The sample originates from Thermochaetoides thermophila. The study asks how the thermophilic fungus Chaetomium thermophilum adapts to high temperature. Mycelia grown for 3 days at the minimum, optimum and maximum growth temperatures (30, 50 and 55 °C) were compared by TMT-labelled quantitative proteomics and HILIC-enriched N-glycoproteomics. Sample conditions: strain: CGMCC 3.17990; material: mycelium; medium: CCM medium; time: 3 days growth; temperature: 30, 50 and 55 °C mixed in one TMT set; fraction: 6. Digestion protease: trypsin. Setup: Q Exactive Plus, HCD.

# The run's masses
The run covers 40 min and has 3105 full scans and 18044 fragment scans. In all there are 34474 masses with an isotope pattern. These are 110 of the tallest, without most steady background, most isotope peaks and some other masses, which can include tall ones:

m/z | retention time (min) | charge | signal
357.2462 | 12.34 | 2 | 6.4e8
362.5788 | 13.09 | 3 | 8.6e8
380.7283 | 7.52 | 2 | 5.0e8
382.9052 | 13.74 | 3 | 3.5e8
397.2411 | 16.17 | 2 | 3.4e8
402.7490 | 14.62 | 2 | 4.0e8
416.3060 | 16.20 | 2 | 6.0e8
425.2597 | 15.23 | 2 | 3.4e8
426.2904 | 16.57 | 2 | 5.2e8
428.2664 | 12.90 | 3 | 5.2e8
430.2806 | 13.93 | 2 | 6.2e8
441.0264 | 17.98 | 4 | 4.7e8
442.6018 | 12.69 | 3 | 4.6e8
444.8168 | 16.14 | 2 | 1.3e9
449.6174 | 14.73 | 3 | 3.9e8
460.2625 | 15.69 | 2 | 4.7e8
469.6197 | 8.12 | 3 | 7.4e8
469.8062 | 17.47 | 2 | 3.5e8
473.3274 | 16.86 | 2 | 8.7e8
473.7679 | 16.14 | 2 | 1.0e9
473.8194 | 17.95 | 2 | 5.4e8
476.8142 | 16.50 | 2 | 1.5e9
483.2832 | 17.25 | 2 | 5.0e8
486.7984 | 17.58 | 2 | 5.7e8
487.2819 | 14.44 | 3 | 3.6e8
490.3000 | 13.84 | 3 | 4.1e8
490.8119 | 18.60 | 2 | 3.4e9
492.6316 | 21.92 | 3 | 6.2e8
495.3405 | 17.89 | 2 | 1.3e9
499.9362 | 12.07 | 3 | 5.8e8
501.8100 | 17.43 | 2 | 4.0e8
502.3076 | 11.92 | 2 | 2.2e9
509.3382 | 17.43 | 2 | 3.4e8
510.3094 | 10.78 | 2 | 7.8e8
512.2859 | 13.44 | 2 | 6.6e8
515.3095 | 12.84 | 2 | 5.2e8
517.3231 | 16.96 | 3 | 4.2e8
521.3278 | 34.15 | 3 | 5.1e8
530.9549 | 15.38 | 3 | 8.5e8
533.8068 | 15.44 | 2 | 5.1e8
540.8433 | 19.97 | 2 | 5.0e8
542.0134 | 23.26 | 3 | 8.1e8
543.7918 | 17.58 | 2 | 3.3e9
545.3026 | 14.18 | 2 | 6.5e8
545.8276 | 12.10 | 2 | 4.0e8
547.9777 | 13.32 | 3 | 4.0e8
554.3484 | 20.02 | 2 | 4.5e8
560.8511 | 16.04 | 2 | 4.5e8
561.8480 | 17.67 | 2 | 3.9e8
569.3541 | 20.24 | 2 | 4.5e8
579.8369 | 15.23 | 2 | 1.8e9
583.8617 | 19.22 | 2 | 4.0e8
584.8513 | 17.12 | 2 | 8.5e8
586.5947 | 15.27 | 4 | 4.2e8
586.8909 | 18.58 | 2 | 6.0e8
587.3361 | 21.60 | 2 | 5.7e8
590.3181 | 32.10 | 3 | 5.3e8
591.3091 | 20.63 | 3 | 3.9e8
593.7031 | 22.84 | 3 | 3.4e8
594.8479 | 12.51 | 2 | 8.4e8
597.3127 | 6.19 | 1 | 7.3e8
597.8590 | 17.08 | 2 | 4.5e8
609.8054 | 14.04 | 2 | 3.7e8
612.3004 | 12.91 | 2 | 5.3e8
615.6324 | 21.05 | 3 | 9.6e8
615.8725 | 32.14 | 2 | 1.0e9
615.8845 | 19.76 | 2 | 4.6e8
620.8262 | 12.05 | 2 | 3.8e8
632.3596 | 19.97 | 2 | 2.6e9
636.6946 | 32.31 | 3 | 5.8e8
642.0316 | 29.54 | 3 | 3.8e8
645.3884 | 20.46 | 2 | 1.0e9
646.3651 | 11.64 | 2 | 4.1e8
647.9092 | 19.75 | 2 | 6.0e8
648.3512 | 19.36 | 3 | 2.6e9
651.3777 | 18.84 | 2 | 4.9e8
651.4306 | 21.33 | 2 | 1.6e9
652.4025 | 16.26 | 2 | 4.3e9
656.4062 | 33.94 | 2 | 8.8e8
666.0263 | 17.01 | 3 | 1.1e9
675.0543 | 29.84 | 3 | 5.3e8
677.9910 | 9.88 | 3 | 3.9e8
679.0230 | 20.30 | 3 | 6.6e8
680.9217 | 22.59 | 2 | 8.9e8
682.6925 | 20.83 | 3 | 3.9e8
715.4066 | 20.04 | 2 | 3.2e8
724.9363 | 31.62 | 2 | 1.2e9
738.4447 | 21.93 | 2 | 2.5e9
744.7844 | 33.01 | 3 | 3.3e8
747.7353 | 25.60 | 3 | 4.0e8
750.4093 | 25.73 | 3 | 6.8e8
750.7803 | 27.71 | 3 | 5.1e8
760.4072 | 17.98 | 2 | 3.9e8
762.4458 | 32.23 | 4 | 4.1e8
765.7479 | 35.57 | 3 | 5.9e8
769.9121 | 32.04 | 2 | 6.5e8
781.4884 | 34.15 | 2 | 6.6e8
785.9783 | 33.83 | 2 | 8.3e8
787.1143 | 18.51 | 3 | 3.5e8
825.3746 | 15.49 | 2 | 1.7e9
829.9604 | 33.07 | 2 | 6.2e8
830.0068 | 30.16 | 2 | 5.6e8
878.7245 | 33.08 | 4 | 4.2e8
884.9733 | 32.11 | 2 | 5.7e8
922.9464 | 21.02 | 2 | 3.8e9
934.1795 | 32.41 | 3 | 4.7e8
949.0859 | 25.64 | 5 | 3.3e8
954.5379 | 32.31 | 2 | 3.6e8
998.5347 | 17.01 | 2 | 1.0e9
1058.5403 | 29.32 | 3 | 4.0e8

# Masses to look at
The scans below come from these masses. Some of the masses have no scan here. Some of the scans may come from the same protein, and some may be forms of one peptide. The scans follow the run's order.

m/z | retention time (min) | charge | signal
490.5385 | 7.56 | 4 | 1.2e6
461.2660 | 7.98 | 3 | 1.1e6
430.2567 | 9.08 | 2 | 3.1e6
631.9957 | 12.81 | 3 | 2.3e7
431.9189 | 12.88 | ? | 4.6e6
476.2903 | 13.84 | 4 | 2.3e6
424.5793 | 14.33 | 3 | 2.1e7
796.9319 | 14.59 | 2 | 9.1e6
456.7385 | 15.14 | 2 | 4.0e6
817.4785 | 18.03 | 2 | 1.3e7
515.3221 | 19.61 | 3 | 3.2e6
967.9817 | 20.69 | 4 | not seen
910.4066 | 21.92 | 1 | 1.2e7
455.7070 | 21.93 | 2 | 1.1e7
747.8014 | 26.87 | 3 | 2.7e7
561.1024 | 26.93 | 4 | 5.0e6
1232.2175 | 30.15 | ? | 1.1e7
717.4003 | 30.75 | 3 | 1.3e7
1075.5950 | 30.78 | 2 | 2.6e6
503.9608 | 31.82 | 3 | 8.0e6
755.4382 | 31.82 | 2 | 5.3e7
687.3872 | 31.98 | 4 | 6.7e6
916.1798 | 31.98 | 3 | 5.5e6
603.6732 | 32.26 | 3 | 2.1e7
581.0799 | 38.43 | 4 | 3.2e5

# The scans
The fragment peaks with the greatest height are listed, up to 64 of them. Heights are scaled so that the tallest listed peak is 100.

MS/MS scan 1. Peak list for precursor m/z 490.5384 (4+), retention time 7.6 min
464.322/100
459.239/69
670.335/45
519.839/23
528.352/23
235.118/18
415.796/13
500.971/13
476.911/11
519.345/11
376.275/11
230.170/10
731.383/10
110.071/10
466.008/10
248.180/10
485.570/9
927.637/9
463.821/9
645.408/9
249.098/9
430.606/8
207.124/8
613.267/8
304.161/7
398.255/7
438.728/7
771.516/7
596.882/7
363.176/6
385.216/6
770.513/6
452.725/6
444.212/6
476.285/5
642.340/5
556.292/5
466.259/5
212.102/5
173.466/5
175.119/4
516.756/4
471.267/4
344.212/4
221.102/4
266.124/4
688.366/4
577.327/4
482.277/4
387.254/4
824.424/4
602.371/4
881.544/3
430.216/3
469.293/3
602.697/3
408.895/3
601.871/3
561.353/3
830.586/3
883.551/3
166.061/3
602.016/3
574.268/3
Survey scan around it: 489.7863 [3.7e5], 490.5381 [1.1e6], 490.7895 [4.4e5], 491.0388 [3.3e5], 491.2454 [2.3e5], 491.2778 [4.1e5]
Fragment assignments: 376.275: y1; 830.586: y3; 415.796: y3^2; 927.637: y4; 464.322: y4^2; 528.352: y5^2; 596.882: y6^2; 398.255: y6^3; 645.408: y7^2; 430.606: y7^3; 500.971: y9^3; 344.212: b1; 459.239: b2; 556.292: b3; 670.335: b4; 452.725: b6^2; 516.756: b7^2; 519.839: y5-NH3^2; 444.212: b6-NH3^2; 642.340: a4; 207.124: internal PH-CO; 212.102: internal PN; 235.118: internal PH; 266.124: internal HQ; 363.176: internal PHQ; 574.268: internal PNPHQ; 110.071: imm H; 230.170: tag ion
Assignment: [TMT6plex]-NDPNPHQPPK[TMT6plex]K[TMT6plex], probability 99%

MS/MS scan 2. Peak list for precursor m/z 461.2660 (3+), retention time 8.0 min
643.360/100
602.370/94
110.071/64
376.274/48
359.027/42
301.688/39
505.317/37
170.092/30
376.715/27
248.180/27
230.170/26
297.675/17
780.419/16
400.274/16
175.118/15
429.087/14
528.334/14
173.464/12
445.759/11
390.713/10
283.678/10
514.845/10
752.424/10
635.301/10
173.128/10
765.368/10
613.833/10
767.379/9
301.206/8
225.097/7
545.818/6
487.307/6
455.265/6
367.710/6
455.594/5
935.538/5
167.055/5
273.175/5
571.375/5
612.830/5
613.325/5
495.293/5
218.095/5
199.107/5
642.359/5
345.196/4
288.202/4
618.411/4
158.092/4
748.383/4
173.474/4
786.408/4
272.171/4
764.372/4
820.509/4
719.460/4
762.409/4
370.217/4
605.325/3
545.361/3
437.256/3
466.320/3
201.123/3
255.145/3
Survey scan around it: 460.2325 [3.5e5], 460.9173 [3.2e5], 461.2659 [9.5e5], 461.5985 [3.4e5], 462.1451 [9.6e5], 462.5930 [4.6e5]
Fragment assignments: 376.274: y1; 505.317: y2; 602.370: y3; 301.688: y3^2; 370.217: y4^2; 301.206: b1; 400.274: b2; 528.334: b3; 643.360: b4; 780.419: b5; 390.713: b5^2; 487.307: y2-H2O; 762.409: b5-H2O; 752.424: a5; 455.265: parent-H2O^3; 455.594: parent-NH3^3; 110.071: imm H; 230.170: tag ion
Assignment: [TMT6plex]-AVQDHPEK[TMT6plex], probability 99%

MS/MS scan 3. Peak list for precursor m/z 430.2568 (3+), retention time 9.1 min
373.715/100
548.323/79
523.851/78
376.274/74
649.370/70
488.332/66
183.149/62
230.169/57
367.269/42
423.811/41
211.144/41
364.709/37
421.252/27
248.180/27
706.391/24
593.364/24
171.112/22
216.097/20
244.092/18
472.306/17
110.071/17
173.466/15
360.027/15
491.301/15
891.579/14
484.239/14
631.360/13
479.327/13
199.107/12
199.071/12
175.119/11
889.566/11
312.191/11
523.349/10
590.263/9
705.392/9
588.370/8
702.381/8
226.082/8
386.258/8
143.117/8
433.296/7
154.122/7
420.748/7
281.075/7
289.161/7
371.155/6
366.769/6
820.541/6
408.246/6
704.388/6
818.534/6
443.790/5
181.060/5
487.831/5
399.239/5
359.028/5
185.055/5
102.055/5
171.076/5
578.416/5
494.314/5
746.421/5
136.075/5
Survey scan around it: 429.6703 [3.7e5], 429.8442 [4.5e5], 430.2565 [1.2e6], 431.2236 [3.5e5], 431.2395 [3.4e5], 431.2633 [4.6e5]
Fragment assignments: none
Assignment: none found

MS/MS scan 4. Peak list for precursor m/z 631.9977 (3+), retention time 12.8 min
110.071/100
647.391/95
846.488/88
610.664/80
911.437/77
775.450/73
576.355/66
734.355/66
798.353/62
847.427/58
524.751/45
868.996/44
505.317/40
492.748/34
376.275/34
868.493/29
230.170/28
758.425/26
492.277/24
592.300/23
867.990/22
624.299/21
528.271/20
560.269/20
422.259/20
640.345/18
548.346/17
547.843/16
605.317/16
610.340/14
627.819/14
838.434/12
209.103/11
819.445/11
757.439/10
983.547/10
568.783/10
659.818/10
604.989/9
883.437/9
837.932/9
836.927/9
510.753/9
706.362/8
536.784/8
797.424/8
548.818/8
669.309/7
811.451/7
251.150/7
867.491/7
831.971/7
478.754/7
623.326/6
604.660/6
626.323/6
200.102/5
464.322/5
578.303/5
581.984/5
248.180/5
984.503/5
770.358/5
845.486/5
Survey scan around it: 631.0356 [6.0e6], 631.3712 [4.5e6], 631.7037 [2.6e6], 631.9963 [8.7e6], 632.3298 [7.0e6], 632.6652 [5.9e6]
Fragment assignments: 376.275: y1; 505.317: y2; 576.355: y3; 647.391: y4; 775.450: y5; 846.488: y6; 983.547: y7; 492.277: y7^2; 548.818: y8^2; 669.309: b3; 798.353: b4; 911.437: b5; 524.751: b6^2; 560.269: b7^2; 624.299: b8^2; 659.818: b9^2; 757.439: y5-H2O; 758.425: y5-NH3; 734.355: b4-CH4SO; 984.503: b6-CH4SO; 770.358: a4; 883.437: a5; 610.664: parent-CH4SO^3; 626.323: parent-NH3^3; 200.102: internal AQ; 209.103: internal HA; 251.150: internal IH; 110.071: imm H; 230.170: tag ion
Assignment: [TMT6plex]-M[Oxidation]YEEIHAQAAEK[TMT6plex], probability 99%

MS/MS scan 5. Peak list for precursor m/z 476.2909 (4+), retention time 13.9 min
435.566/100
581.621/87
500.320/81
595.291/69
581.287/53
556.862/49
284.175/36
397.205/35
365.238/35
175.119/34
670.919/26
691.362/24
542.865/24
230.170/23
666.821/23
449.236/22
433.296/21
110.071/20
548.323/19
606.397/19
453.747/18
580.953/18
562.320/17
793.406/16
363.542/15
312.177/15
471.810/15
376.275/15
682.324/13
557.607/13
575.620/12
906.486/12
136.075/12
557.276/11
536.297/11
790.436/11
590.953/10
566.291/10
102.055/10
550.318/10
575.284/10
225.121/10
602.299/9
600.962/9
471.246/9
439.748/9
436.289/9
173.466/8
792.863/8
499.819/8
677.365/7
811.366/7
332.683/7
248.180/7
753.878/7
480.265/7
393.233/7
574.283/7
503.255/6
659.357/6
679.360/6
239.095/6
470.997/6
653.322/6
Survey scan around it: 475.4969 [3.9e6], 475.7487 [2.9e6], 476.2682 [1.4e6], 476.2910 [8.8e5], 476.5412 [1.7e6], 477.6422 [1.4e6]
Fragment assignments: 175.119: y1; 312.177: y2; 449.236: y3; 225.121: y3^2; 562.320: y4; 691.362: y5; 790.436: y6; 436.289: b4^2; 471.810: b5^2; 500.320: b6^2; 556.862: b7^2; 606.397: b8^2; 670.919: b9^2; 102.055: imm E; 110.071: imm H; 230.170: tag ion
Assignment: [TMT6plex]-K[TMT6plex]NLGAGIVELHHR, probability 99%

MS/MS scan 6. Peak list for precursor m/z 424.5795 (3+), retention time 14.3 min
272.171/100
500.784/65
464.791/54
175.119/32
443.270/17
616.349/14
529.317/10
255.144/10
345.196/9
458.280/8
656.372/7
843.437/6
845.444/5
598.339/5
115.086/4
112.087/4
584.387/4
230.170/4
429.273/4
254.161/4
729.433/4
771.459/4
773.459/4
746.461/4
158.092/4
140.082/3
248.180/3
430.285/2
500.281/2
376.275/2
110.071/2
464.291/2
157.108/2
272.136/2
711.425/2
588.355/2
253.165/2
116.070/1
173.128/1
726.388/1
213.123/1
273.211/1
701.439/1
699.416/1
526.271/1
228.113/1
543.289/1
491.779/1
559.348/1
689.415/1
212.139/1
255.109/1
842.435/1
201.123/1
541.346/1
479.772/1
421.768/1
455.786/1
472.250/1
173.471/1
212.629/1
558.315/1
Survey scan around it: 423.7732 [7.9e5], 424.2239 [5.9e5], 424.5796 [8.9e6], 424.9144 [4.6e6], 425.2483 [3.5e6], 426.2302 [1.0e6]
Fragment assignments: 175.119: y1; 272.171: y2; 345.196: b1; 458.280: b2; 529.317: b3; 616.349: b4; 729.433: b5; 443.270: b6^2; 500.784: b7^2; 157.108: y1-H2O; 158.092: y1-NH3; 254.161: y2-H2O; 255.144: y2-NH3; 526.271: y4-NH3; 726.388: y6-NH3; 598.339: b4-H2O; 711.425: b5-H2O; 491.779: b7-H2O^2; 430.285: a2; 588.355: a4; 701.439: a5; 173.128: internal SL-CO; 201.123: internal SL; 272.136: internal RD; 472.250: internal SLRD; 112.087: imm R-NH3; 230.170: tag ion
Assignment: [TMT6plex]-DLASLRDPR, probability 99%

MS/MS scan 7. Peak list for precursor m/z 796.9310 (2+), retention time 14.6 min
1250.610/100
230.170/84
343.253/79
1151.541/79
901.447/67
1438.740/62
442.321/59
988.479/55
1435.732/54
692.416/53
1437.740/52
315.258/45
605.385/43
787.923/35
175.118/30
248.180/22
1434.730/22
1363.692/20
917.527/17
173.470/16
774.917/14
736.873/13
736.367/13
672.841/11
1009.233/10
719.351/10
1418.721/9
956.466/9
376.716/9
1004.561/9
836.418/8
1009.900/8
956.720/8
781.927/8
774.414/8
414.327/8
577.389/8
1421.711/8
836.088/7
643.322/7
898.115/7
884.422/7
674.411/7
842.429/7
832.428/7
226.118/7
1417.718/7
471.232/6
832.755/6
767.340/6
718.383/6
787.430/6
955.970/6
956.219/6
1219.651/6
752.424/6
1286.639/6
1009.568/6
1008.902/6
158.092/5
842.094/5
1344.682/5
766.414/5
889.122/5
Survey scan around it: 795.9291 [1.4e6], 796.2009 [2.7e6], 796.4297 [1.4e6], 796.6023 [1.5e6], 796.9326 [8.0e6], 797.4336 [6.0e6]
Fragment assignments: 175.118: y1; 901.447: y8; 988.479: y9; 1151.541: y10; 1250.610: y11; 343.253: b1; 442.321: b2; 605.385: b3; 692.416: b4; 917.527: b6; 1004.561: b7; 1219.651: b9; 158.092: y1-NH3; 471.232: y4-NH3; 884.422: y8-NH3; 674.411: b4-H2O; 315.258: a1; 414.327: a2; 577.389: a3; 787.923: parent-H2O^2; 226.118: internal PQ; 230.170: tag ion
Assignment: [TMT6plex]-IVYSPQSTNQAR, probability 99%

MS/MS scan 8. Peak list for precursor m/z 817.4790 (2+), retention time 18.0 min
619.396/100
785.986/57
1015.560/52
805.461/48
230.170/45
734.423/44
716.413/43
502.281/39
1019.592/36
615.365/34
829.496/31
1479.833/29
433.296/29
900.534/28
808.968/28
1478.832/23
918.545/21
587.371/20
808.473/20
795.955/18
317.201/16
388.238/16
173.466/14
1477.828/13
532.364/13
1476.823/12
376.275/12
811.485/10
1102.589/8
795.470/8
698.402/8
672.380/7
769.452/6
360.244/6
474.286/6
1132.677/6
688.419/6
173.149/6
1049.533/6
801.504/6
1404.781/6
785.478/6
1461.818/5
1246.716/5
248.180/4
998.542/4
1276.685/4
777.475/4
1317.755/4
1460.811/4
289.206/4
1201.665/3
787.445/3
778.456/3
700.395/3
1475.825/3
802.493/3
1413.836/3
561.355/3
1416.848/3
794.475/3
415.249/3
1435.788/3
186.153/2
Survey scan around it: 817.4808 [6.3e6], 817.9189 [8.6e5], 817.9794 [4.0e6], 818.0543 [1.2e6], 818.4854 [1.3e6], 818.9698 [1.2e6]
Fragment assignments: none
Assignment: none found

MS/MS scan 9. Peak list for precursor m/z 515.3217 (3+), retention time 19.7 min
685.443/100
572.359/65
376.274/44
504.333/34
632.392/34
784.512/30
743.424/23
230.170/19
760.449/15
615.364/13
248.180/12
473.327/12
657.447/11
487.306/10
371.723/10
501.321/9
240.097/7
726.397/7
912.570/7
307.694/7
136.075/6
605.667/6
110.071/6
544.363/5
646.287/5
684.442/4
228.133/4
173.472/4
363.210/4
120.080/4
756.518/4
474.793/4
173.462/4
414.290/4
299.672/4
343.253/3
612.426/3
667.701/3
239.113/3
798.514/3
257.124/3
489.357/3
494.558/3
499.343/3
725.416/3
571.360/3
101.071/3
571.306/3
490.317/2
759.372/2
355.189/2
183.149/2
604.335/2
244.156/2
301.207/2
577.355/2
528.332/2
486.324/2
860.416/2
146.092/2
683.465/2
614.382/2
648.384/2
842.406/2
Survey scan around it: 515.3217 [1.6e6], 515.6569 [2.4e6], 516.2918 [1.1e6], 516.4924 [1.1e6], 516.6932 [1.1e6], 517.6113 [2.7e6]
Fragment assignments: 376.274: y1; 504.333: y2; 632.392: y3; 760.449: y4; 343.253: b1; 501.321: b3; 572.359: b4; 685.443: b5; 784.512: b6; 912.570: b7; 486.324: y2-H2O; 487.306: y2-NH3; 244.156: y2-NH3^2; 614.382: y3-H2O; 615.364: y3-NH3; 743.424: y4-NH3; 473.327: a3; 544.363: a4; 657.447: a5; 756.518: a6; 228.133: internal VQ; 257.124: internal QQ; 101.071: imm Q; 230.170: tag ion
Assignment: [TMT6plex]-LGTALVQQQK[TMT6plex], probability 99%

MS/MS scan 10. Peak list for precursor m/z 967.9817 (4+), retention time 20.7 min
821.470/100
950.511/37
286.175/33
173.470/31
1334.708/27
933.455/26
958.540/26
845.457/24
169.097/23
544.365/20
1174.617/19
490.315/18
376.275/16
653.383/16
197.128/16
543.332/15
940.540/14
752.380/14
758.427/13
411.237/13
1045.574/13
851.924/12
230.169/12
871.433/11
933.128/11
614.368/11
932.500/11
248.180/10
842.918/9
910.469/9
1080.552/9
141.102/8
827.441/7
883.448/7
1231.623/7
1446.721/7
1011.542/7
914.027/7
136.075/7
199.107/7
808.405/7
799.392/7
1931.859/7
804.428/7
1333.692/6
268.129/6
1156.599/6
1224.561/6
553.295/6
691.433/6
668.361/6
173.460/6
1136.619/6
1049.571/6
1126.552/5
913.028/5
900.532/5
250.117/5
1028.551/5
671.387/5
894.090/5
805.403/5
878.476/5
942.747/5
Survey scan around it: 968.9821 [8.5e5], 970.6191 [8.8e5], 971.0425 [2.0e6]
Fragment assignments: 376.275: y1; 490.315: y2; 653.383: y3; 821.470: y5; 411.237: y5^2; 950.511: y6; 1049.571: y7; 1136.619: y8; 1334.708: y10; 543.332: b3; 614.368: b4; 671.387: b5; 758.427: b6; 845.457: b7; 958.540: b8; 1045.574: b9; 1174.617: b10; 1231.623: b11; 1446.721: b13; 932.500: y6-H2O; 752.380: y12-NH3^2; 827.441: b7-H2O; 940.540: b8-H2O; 1156.599: b10-H2O; 141.102: internal AP-CO; 169.097: internal AP; 199.107: internal PT; 136.075: imm Y; 230.169: tag ion
Assignment: [TMT6plex]-EAIAGSSISEGTNGQAVTSDTAADAPTSVEPAYNK[TMT6plex] isolated at M+1, probability 98%

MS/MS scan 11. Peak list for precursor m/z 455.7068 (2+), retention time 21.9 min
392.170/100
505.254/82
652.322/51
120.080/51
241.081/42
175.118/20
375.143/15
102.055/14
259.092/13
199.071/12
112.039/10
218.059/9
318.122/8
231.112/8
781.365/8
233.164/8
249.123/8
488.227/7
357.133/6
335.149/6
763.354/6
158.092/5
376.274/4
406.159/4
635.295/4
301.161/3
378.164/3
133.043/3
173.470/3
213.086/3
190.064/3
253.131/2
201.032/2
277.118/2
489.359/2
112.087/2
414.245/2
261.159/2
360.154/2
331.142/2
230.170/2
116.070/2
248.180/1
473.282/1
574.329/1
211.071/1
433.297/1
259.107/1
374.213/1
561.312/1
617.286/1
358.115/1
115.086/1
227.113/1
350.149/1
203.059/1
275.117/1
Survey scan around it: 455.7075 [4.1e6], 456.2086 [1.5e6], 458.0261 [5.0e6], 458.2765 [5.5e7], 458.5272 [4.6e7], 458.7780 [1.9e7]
Fragment assignments: 175.118: y1; 335.149: y2; 392.170: y3; 505.254: y4; 253.131: y4^2; 652.322: y5; 781.365: y6; 259.092: b2; 406.159: b3; 158.092: y1-NH3; 318.122: y2-NH3; 375.143: y3-NH3; 488.227: y4-NH3; 635.295: y5-NH3; 763.354: y6-H2O; 241.081: b2-H2O; 102.055: a1; 378.164: a3; 190.064: internal GC[Carbamidomethyl]-CO; 218.059: internal GC[Carbamidomethyl]; 233.164: internal FL-CO; 249.123: internal EF-CO; 259.107: internal EF-H2O; 261.159: internal FL; 277.118: internal EF; 331.142: internal LGC[Carbamidomethyl]; 112.087: imm R-NH3; 120.080: imm F; 133.043: imm C(cam)
Assignment: [Acetyl]-SEFLGC[Carbamidomethyl]R, probability 99%

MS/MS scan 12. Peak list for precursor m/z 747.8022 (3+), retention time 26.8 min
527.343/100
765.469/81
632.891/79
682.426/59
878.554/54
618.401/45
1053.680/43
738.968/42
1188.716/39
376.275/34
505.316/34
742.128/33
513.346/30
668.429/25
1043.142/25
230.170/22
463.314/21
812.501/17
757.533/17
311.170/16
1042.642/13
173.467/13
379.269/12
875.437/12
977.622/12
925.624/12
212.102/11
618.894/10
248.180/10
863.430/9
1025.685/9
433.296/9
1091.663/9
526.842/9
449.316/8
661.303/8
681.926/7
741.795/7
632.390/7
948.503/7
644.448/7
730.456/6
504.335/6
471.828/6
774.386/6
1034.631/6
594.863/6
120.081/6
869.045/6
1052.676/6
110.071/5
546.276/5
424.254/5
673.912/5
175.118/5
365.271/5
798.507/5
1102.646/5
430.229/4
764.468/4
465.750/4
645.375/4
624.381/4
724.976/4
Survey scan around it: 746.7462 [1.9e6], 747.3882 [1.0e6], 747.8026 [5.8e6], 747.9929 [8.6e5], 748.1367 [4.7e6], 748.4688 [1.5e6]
Fragment assignments: 376.275: y1; 505.316: y2; 618.401: y3; 765.469: y4; 878.554: y5; 977.622: y6; 1091.663: y7; 1188.716: y8; 594.863: y8^2; 644.448: b2; 757.533: b3; 379.269: b3^2; 925.624: b5; 463.314: b5^2; 1053.680: b6; 527.343: b6^2; 632.891: b8^2; 682.426: b9^2; 738.968: b10^2; 812.501: b11^2; 869.045: b12^2; 624.381: b8-NH3^2; 673.912: b9-NH3^2; 730.456: b10-NH3^2; 1025.685: a6; 741.795: parent-H2O^3; 742.128: parent-NH3^3; 212.102: internal PN; 311.170: internal PNV; 424.254: internal PNVL; 120.081: imm F; 230.170: tag ion
Assignment: [TMT6plex]-GK[TMT6plex]LPAQPNVLFLEK[TMT6plex], probability 99%

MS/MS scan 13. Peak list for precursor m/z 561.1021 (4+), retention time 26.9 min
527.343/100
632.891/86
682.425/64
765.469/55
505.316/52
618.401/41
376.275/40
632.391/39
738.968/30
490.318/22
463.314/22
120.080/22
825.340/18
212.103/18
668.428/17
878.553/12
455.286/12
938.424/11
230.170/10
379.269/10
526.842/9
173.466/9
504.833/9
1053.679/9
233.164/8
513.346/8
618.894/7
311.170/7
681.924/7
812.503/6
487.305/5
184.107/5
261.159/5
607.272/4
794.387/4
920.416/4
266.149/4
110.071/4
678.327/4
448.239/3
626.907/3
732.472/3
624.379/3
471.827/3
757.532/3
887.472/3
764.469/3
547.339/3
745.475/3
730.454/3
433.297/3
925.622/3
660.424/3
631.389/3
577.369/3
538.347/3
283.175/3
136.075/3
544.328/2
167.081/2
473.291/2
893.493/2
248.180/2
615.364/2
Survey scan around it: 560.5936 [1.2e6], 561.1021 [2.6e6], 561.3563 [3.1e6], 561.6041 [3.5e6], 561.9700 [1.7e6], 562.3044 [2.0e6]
Same neutral mass as scan 12, at another charge and at about the same time. Recurring here: that scan's b9^2, b10^2, b11^2, y1, y2, y3, y4 and y5.
Fragment assignments: 376.275: y1; 505.316: y2; 618.401: y3; 765.469: y4; 878.553: y5; 757.532: b3; 379.269: b3^2; 925.622: b5; 463.314: b5^2; 1053.679: b6; 527.343: b6^2; 632.891: b8^2; 682.425: b9^2; 738.968: b10^2; 812.503: b11^2; 487.305: y2-H2O; 624.379: b8-NH3^2; 730.454: b10-NH3^2; 184.107: internal PN-CO; 212.103: internal PN; 233.164: internal LF-CO; 261.159: internal LF; 311.170: internal PNV; 120.080: imm F; 230.170: tag ion
Assignment: [TMT6plex]-GK[TMT6plex]LPAQPNVLFLEK[TMT6plex], probability 99%

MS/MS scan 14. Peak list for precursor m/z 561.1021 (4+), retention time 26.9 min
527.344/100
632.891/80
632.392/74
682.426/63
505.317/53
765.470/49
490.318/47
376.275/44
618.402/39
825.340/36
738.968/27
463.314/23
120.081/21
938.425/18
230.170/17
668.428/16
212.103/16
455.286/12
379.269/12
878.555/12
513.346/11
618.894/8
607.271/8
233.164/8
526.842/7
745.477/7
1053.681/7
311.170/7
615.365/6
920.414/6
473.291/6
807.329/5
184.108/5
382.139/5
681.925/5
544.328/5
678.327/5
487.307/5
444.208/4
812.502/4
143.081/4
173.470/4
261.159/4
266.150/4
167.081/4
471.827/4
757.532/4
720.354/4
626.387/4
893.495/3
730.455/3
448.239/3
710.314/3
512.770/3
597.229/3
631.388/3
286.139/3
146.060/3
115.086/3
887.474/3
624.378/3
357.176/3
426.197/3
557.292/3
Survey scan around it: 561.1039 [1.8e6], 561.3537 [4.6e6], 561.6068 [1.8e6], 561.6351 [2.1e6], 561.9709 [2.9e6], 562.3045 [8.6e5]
The same precursor as scan 13 and at about the same time. The peaks in common include scan 13's b9^2, b10^2, b11^2, y1, y2, y3, y4 and y5.
Fragment assignments: 376.275: y1; 505.317: y2; 618.402: y3; 765.470: y4; 878.555: y5; 757.532: b3; 379.269: b3^2; 463.314: b5^2; 1053.681: b6; 527.344: b6^2; 632.891: b8^2; 682.426: b9^2; 738.968: b10^2; 812.502: b11^2; 487.307: y2-H2O; 624.378: b8-NH3^2; 730.455: b10-NH3^2; 184.108: internal PN-CO; 212.103: internal PN; 233.164: internal LF-CO; 261.159: internal LF; 311.170: internal PNV; 120.081: imm F; 230.170: tag ion
Assignment: [TMT6plex]-GK[TMT6plex]LPAQPNVLFLEK[TMT6plex], probability 99%

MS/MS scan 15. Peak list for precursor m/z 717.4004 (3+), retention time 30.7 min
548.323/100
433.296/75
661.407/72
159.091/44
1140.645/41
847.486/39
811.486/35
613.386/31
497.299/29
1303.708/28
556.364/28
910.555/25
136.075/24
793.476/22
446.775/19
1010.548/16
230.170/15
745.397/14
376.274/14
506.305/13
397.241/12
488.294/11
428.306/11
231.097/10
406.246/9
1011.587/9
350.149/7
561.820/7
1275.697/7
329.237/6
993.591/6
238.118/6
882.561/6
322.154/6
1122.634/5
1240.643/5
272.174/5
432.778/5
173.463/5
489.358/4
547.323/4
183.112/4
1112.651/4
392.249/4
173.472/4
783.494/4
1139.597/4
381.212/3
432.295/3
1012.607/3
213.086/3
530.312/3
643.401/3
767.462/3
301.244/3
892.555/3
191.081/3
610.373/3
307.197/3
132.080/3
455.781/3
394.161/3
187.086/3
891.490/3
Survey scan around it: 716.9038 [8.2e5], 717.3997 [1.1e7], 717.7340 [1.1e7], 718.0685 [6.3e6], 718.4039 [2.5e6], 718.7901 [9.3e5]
Fragment assignments: 376.274: y1; 433.296: y2; 548.323: y3; 661.407: y4; 847.486: y5; 1010.548: y6; 1139.597: y7; 1240.643: y8; 329.237: b1; 428.306: b2; 556.364: b3; 613.386: b4; 811.486: b6; 910.555: b7; 1140.645: b9; 1303.708: b10; 530.312: y3-H2O; 643.401: y4-H2O; 793.476: b6-H2O; 993.591: b8-H2O; 1122.634: b9-H2O; 301.244: a1; 783.494: a6; 882.561: a7; 1112.651: a9; 213.086: internal TE-H2O; 231.097: internal TE; 322.154: internal YW-CO; 350.149: internal YW; 394.161: internal TEY; 136.075: imm Y; 159.091: imm W; 230.170: tag ion
Assignment: [TMT6plex]-VVQGPTVTEYWLDGK[TMT6plex], probability 99%

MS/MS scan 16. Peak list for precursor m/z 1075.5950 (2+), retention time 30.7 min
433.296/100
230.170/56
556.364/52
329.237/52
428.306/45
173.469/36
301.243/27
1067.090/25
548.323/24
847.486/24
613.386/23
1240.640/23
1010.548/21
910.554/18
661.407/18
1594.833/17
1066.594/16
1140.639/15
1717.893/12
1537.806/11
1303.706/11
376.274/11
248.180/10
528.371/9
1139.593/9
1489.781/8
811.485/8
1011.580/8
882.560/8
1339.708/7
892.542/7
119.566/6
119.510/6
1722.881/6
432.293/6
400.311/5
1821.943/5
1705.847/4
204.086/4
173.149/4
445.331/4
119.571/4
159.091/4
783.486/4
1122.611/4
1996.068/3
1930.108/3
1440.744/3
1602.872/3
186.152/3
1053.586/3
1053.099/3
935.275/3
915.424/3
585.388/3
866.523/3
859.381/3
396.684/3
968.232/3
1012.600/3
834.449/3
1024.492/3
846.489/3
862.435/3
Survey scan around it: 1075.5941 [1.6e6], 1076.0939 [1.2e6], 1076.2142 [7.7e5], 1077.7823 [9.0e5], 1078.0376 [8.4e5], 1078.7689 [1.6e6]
The same neutral mass as scan 15, in a different charge state and at about the same time. The peaks in common include scan 15's y1, y2, y3, y4, y5, y6, y7 and y8.
Fragment assignments: 376.274: y1; 433.296: y2; 548.323: y3; 661.407: y4; 847.486: y5; 1010.548: y6; 1139.593: y7; 1240.640: y8; 1339.708: y9; 1440.744: y10; 1537.806: y11; 1594.833: y12; 1722.881: y13; 1821.943: y14; 329.237: b1; 428.306: b2; 556.364: b3; 613.386: b4; 811.485: b6; 910.554: b7; 1140.639: b9; 1303.706: b10; 1489.781: b11; 1602.872: b12; 1717.893: b13; 1705.847: y13-NH3; 892.542: b7-H2O; 301.243: a1; 400.311: a2; 528.371: a3; 585.388: a4; 783.486: a6; 882.560: a7; 1066.594: parent-H2O^2; 1067.090: parent-NH3^2; 159.091: imm W; 230.170: tag ion
Assignment: [TMT6plex]-VVQGPTVTEYWLDGK[TMT6plex], probability 99%

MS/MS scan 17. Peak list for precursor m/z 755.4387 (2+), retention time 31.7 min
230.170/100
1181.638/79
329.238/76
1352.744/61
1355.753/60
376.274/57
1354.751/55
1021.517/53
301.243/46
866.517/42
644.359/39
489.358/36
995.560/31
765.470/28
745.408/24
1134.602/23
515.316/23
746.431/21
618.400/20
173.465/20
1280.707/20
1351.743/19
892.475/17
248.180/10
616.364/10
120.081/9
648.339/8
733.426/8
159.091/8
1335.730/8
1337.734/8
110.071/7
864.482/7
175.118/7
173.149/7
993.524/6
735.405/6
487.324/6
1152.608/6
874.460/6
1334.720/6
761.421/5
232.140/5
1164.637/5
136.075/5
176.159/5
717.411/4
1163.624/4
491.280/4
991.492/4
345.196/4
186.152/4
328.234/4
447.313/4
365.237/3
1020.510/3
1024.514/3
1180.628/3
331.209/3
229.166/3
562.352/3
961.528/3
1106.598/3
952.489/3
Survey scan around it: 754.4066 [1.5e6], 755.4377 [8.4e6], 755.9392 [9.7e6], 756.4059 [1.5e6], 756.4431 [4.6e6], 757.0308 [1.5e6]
Fragment assignments: 376.274: y1; 489.358: y2; 618.400: y3; 765.470: y4; 866.517: y5; 995.560: y6; 1181.638: y7; 329.238: b1; 515.316: b2; 644.359: b3; 745.408: b4; 892.475: b5; 1021.517: b6; 1134.602: b7; 1163.624: y7-H2O; 874.460: b5-H2O; 301.243: a1; 487.324: a2; 616.364: a3; 717.411: a4; 864.482: a5; 993.524: a6; 746.431: parent-H2O^2; 120.081: imm F; 159.091: imm W; 230.170: tag ion; 1164.637: y7-H2O iso1
Assignment: [TMT6plex]-VWETFEIK[TMT6plex], probability 99%

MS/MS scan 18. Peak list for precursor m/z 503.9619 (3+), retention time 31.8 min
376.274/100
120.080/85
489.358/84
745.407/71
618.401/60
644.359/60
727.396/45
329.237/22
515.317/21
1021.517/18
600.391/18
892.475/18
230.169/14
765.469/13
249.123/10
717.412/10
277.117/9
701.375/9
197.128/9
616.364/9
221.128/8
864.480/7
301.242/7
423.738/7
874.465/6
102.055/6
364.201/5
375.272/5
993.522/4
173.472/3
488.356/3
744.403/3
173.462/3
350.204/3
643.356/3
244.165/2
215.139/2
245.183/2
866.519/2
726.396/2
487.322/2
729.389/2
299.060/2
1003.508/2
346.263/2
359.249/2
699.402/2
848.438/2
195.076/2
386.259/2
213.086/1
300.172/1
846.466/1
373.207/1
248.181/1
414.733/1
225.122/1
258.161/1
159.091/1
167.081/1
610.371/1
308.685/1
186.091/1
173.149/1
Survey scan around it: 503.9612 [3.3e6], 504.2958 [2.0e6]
Same neutral mass as scan 17, at another charge and at about the same time. Shared peaks include scan 17's b4, b5, b6, y1, y2, y3, y4 and y5.
Fragment assignments: 376.274: y1; 489.358: y2; 245.183: y2^2; 618.401: y3; 765.469: y4; 866.519: y5; 329.237: b1; 515.317: b2; 644.359: b3; 745.407: b4; 892.475: b5; 1021.517: b6; 359.249: y1-NH3; 600.391: y3-H2O; 727.396: b4-H2O; 874.465: b5-H2O; 1003.508: b6-H2O; 301.242: a1; 487.322: a2; 616.364: a3; 717.412: a4; 864.480: a5; 993.522: a6; 221.128: internal TF-CO; 249.123: internal TF; 277.117: internal FE; 102.055: imm E; 120.080: imm F; 159.091: imm W; 230.169: tag ion
Assignment: [TMT6plex]-VWETFEIK[TMT6plex], probability 99%

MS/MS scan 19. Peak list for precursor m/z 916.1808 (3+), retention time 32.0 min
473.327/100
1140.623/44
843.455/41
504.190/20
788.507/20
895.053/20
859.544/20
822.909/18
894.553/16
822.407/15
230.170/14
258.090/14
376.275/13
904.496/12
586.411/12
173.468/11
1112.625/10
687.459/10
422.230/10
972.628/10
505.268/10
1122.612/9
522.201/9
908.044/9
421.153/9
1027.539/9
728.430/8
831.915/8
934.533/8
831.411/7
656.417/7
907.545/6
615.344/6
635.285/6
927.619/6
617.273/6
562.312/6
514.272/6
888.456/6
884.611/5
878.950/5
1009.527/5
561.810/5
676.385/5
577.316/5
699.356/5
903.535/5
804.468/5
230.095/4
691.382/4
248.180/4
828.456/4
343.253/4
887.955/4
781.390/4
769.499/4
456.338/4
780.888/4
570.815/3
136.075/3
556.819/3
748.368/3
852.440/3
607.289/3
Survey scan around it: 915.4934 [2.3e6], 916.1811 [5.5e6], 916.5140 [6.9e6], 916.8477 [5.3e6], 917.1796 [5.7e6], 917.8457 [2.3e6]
Fragment assignments: 376.275: y1; 473.327: y2; 586.411: y3; 687.459: y4; 788.507: y5; 859.544: y6; 972.628: y7; 615.344: b3; 728.430: b4; 843.455: b5; 422.230: b5^2; 1027.539: b7; 514.272: b7^2; 1140.623: b8; 570.815: b8^2; 699.356: b10^2; 780.888: b11^2; 831.411: b12^2; 887.955: b13^2; 1009.527: b7-H2O; 505.268: b7-H2O^2; 1122.612: b8-H2O; 561.810: b8-H2O^2; 822.407: b12-H2O^2; 878.950: b13-H2O^2; 1112.625: a8; 230.095: internal PC[Carbamidomethyl]-CO; 258.090: internal PC[Carbamidomethyl]; 421.153: internal PC[Carbamidomethyl]Y; 522.201: internal PC[Carbamidomethyl]YT; 635.285: internal PC[Carbamidomethyl]YTL; 748.368: internal PC[Carbamidomethyl]YTLI; 136.075: imm Y; 230.170: tag ion; 562.312: b8-H2O^2 iso1; 781.390: b11^2 iso1; 822.909: b12-H2O^2 iso1; 831.915: b12^2 iso1; 888.456: b13^2 iso1
Assignment: [TMT6plex]-FTHLDPSIPC[Carbamidomethyl]YTLIATTIPK[TMT6plex], probability 99%

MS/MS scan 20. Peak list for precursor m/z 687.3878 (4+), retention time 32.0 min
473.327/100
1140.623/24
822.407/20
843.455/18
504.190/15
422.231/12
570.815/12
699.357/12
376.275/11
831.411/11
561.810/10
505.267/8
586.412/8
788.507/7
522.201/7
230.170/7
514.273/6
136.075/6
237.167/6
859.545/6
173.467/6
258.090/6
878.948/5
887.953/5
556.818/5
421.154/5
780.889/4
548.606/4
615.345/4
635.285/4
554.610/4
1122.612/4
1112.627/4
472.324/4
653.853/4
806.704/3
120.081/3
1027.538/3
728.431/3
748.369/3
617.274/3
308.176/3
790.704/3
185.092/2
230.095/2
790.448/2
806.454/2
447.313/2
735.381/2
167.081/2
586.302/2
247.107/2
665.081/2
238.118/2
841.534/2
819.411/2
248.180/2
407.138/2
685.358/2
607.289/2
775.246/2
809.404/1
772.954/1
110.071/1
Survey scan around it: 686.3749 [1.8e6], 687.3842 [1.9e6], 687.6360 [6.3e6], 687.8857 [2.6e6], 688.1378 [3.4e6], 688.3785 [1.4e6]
The same neutral mass as scan 19, in a different charge state and at about the same time. The peaks in common include that scan's b11^2, b12^2, b13^2, y1, y2, y3, y5 and y6.
Fragment assignments: 376.275: y1; 473.327: y2; 237.167: y2^2; 586.412: y3; 788.507: y5; 859.545: y6; 615.345: b3; 308.176: b3^2; 728.431: b4; 843.455: b5; 422.231: b5^2; 1027.538: b7; 514.273: b7^2; 1140.623: b8; 570.815: b8^2; 699.357: b10^2; 780.889: b11^2; 831.411: b12^2; 887.953: b13^2; 841.534: y6-H2O; 505.267: b7-H2O^2; 1122.612: b8-H2O; 561.810: b8-H2O^2; 822.407: b12-H2O^2; 878.948: b13-H2O^2; 1112.627: a8; 167.081: internal PS-H2O; 185.092: internal PS; 230.095: internal PC[Carbamidomethyl]-CO; 258.090: internal PC[Carbamidomethyl]; 421.154: internal PC[Carbamidomethyl]Y; 522.201: internal PC[Carbamidomethyl]YT; 635.285: internal PC[Carbamidomethyl]YTL; 748.369: internal PC[Carbamidomethyl]YTLI; 110.071: imm H; 120.081: imm F; 136.075: imm Y; 230.170: tag ion
Assignment: [TMT6plex]-FTHLDPSIPC[Carbamidomethyl]YTLIATTIPK[TMT6plex], probability 99%

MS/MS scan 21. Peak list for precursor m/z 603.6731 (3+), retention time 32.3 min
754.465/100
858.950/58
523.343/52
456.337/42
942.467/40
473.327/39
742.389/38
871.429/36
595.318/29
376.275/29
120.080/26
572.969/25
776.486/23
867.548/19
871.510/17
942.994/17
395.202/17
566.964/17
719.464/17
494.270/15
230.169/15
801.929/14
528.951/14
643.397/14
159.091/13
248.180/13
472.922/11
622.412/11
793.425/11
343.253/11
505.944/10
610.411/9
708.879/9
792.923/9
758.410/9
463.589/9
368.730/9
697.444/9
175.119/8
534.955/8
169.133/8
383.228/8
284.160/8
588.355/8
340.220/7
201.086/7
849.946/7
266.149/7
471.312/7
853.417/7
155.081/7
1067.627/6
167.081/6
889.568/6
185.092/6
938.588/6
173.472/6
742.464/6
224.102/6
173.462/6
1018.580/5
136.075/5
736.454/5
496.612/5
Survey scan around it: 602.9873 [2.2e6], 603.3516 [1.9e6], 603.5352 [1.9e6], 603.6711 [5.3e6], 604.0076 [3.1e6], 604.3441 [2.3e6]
Fragment assignments: 175.119: y1; 395.202: y3; 494.270: y4; 595.318: y5; 742.389: y6; 871.429: y7; 942.467: y8; 343.253: b1; 456.337: b2; 610.411: b4; 697.444: b5; 754.465: b6; 867.548: b7; 938.588: b8; 1067.627: b9; 853.417: y7-H2O; 736.454: b6-H2O; 155.081: internal PG; 201.086: internal AE; 120.080: imm F; 136.075: imm Y; 230.169: tag ion
Assignment: [TMT6plex]-ILPGSGLAEFTVGYR, probability 99%

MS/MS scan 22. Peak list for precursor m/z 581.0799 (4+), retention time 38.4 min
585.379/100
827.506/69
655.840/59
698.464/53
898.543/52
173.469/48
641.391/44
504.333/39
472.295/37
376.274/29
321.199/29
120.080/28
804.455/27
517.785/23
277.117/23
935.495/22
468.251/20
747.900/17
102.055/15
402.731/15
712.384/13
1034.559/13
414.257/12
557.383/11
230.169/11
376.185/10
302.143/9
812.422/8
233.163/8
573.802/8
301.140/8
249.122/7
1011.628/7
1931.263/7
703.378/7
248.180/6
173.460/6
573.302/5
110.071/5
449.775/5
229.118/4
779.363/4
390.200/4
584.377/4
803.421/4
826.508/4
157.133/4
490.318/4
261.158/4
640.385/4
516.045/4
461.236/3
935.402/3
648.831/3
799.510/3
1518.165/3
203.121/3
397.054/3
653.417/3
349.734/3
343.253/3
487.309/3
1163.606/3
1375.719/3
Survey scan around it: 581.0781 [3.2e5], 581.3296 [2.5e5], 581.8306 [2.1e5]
Fragment assignments: 376.274: y1; 504.333: y2; 641.391: y3; 321.199: y3^2; 804.455: y4; 402.731: y4^2; 935.495: y5; 468.251: y5^2; 1034.559: y6; 517.785: y6^2; 1163.606: y7; 655.840: y8^2; 712.384: y9^2; 747.900: y10^2; 812.422: y11^2; 343.253: b1; 472.295: b2; 585.379: b3; 698.464: b4; 827.506: b5; 898.543: b6; 1011.628: b7; 487.309: y2-NH3; 573.302: y7-H2O^2; 703.378: y9-H2O^2; 803.421: y11-H2O^2; 557.383: a3; 799.510: a5; 229.118: internal EV; 233.163: internal LF-CO; 249.122: internal FE-CO; 261.158: internal LF; 277.117: internal FE; 376.185: internal FEV; 390.200: internal LFE; 461.236: internal EALF; 102.055: imm E; 110.071: imm H; 120.080: imm F; 230.169: tag ion
Assignment: [TMT6plex]-LELIEALFEVMYHQK[TMT6plex], probability 99%

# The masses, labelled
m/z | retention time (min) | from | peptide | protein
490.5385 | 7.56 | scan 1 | [TMT6plex]-NDPNPHQPPK[TMT6plex]K[TMT6plex] | PH domain-containing protein (G0S0Z6)
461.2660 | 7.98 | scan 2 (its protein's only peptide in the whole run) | [TMT6plex]-AVQDHPEK[TMT6plex] | Uncharacterized protein (G0S5K3) (rests on one peptide)
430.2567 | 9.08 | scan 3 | no label | -
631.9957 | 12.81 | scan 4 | [TMT6plex]-M[Oxidation]YEEIHAQAAEK[TMT6plex] | Long-chain fatty acid CoA ligase-like protein (G0S032)
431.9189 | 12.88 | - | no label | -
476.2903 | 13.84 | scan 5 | [TMT6plex]-K[TMT6plex]NLGAGIVELHHR | Long-chain fatty acid CoA ligase-like protein (G0S032)
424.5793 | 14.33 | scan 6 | [TMT6plex]-DLASLRDPR | L-ornithine N(5)-monooxygenase [NAD(P)H] (G0S8B7)
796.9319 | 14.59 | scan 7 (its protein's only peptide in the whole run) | [TMT6plex]-IVYSPQSTNQAR | Importin N-terminal domain-containing protein (G0SB02) (rests on one peptide)
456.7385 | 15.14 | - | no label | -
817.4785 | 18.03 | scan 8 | no label | -
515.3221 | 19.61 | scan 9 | [TMT6plex]-LGTALVQQQK[TMT6plex] | PH domain-containing protein (G0S0Z6)
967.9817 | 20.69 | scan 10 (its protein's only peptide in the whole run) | [TMT6plex]-EAIAGSSISEGTNGQAVTSDTAADAPTSVEPAYNK[TMT6plex] isolated at M+1 | Uncharacterized protein (G0RZ59) (rests on one peptide)
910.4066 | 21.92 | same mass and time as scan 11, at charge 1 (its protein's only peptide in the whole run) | [Acetyl]-SEFLGC[Carbamidomethyl]R | Uncharacterized protein (G0RZ59) (rests on one peptide)
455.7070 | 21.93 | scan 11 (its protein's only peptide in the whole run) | [Acetyl]-SEFLGC[Carbamidomethyl]R | Uncharacterized protein (G0RZ59) (rests on one peptide)
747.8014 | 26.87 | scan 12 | [TMT6plex]-GK[TMT6plex]LPAQPNVLFLEK[TMT6plex] | L-ornithine N(5)-monooxygenase [NAD(P)H] (G0S8B7)
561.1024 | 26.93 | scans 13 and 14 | [TMT6plex]-GK[TMT6plex]LPAQPNVLFLEK[TMT6plex] | L-ornithine N(5)-monooxygenase [NAD(P)H] (G0S8B7)
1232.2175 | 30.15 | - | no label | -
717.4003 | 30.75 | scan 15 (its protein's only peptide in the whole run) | [TMT6plex]-VVQGPTVTEYWLDGK[TMT6plex] | Uncharacterized protein (G0S0A3) (rests on one peptide)
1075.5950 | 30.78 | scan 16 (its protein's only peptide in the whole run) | [TMT6plex]-VVQGPTVTEYWLDGK[TMT6plex] | Uncharacterized protein (G0S0A3) (rests on one peptide)
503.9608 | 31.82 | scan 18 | [TMT6plex]-VWETFEIK[TMT6plex] | Uncharacterized protein (G0S2K7)
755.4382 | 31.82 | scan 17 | [TMT6plex]-VWETFEIK[TMT6plex] | Uncharacterized protein (G0S2K7)
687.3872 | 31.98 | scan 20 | [TMT6plex]-FTHLDPSIPC[Carbamidomethyl]YTLIATTIPK[TMT6plex] | Uncharacterized protein (G0S2K7)
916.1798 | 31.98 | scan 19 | [TMT6plex]-FTHLDPSIPC[Carbamidomethyl]YTLIATTIPK[TMT6plex] | Uncharacterized protein (G0S2K7)
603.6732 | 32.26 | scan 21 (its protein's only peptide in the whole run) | [TMT6plex]-ILPGSGLAEFTVGYR | DNA-directed RNA polymerase subunit (G0S099) (rests on one peptide)
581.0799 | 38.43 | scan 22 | [TMT6plex]-LELIEALFEVMYHQK[TMT6plex] | L-ornithine N(5)-monooxygenase [NAD(P)H] (G0S8B7)

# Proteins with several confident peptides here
- Scans 1 and 9: 2 peptides of PH domain-containing protein (CTHT_0011800, G0S0Z6, Chaetomium thermophilum). These scans cover residues 75-84 and 451-461 of its 1743 residues.
- Scans 4 and 5: 2 peptides of Long-chain fatty acid CoA ligase-like protein (CTHT_0008560, G0S032, Chaetomium thermophilum). These scans cover residues 108-120 and 692-703 of its 706 residues.
- Scans 6, 12, 13, 14 and 22: 3 peptides of L-ornithine N(5)-monooxygenase [NAD(P)H] (CTHT_0021170, G0S8B7, Chaetomium thermophilum). These scans cover residues 82-95, 119-127 and 338-352 of its 491 residues.
- Scans 10 and 11: 2 peptides of Uncharacterized protein (CTHT_0001800, G0RZ59, Chaetomium thermophilum). These scans cover residues 2-8 and 466-500 of its 588 residues.
- Scans 17, 18, 19 and 20: 2 peptides of Uncharacterized protein (CTHT_0017570, G0S2K7, Chaetomium thermophilum). These scans cover residues 97-116 and 201-208 of its 214 residues.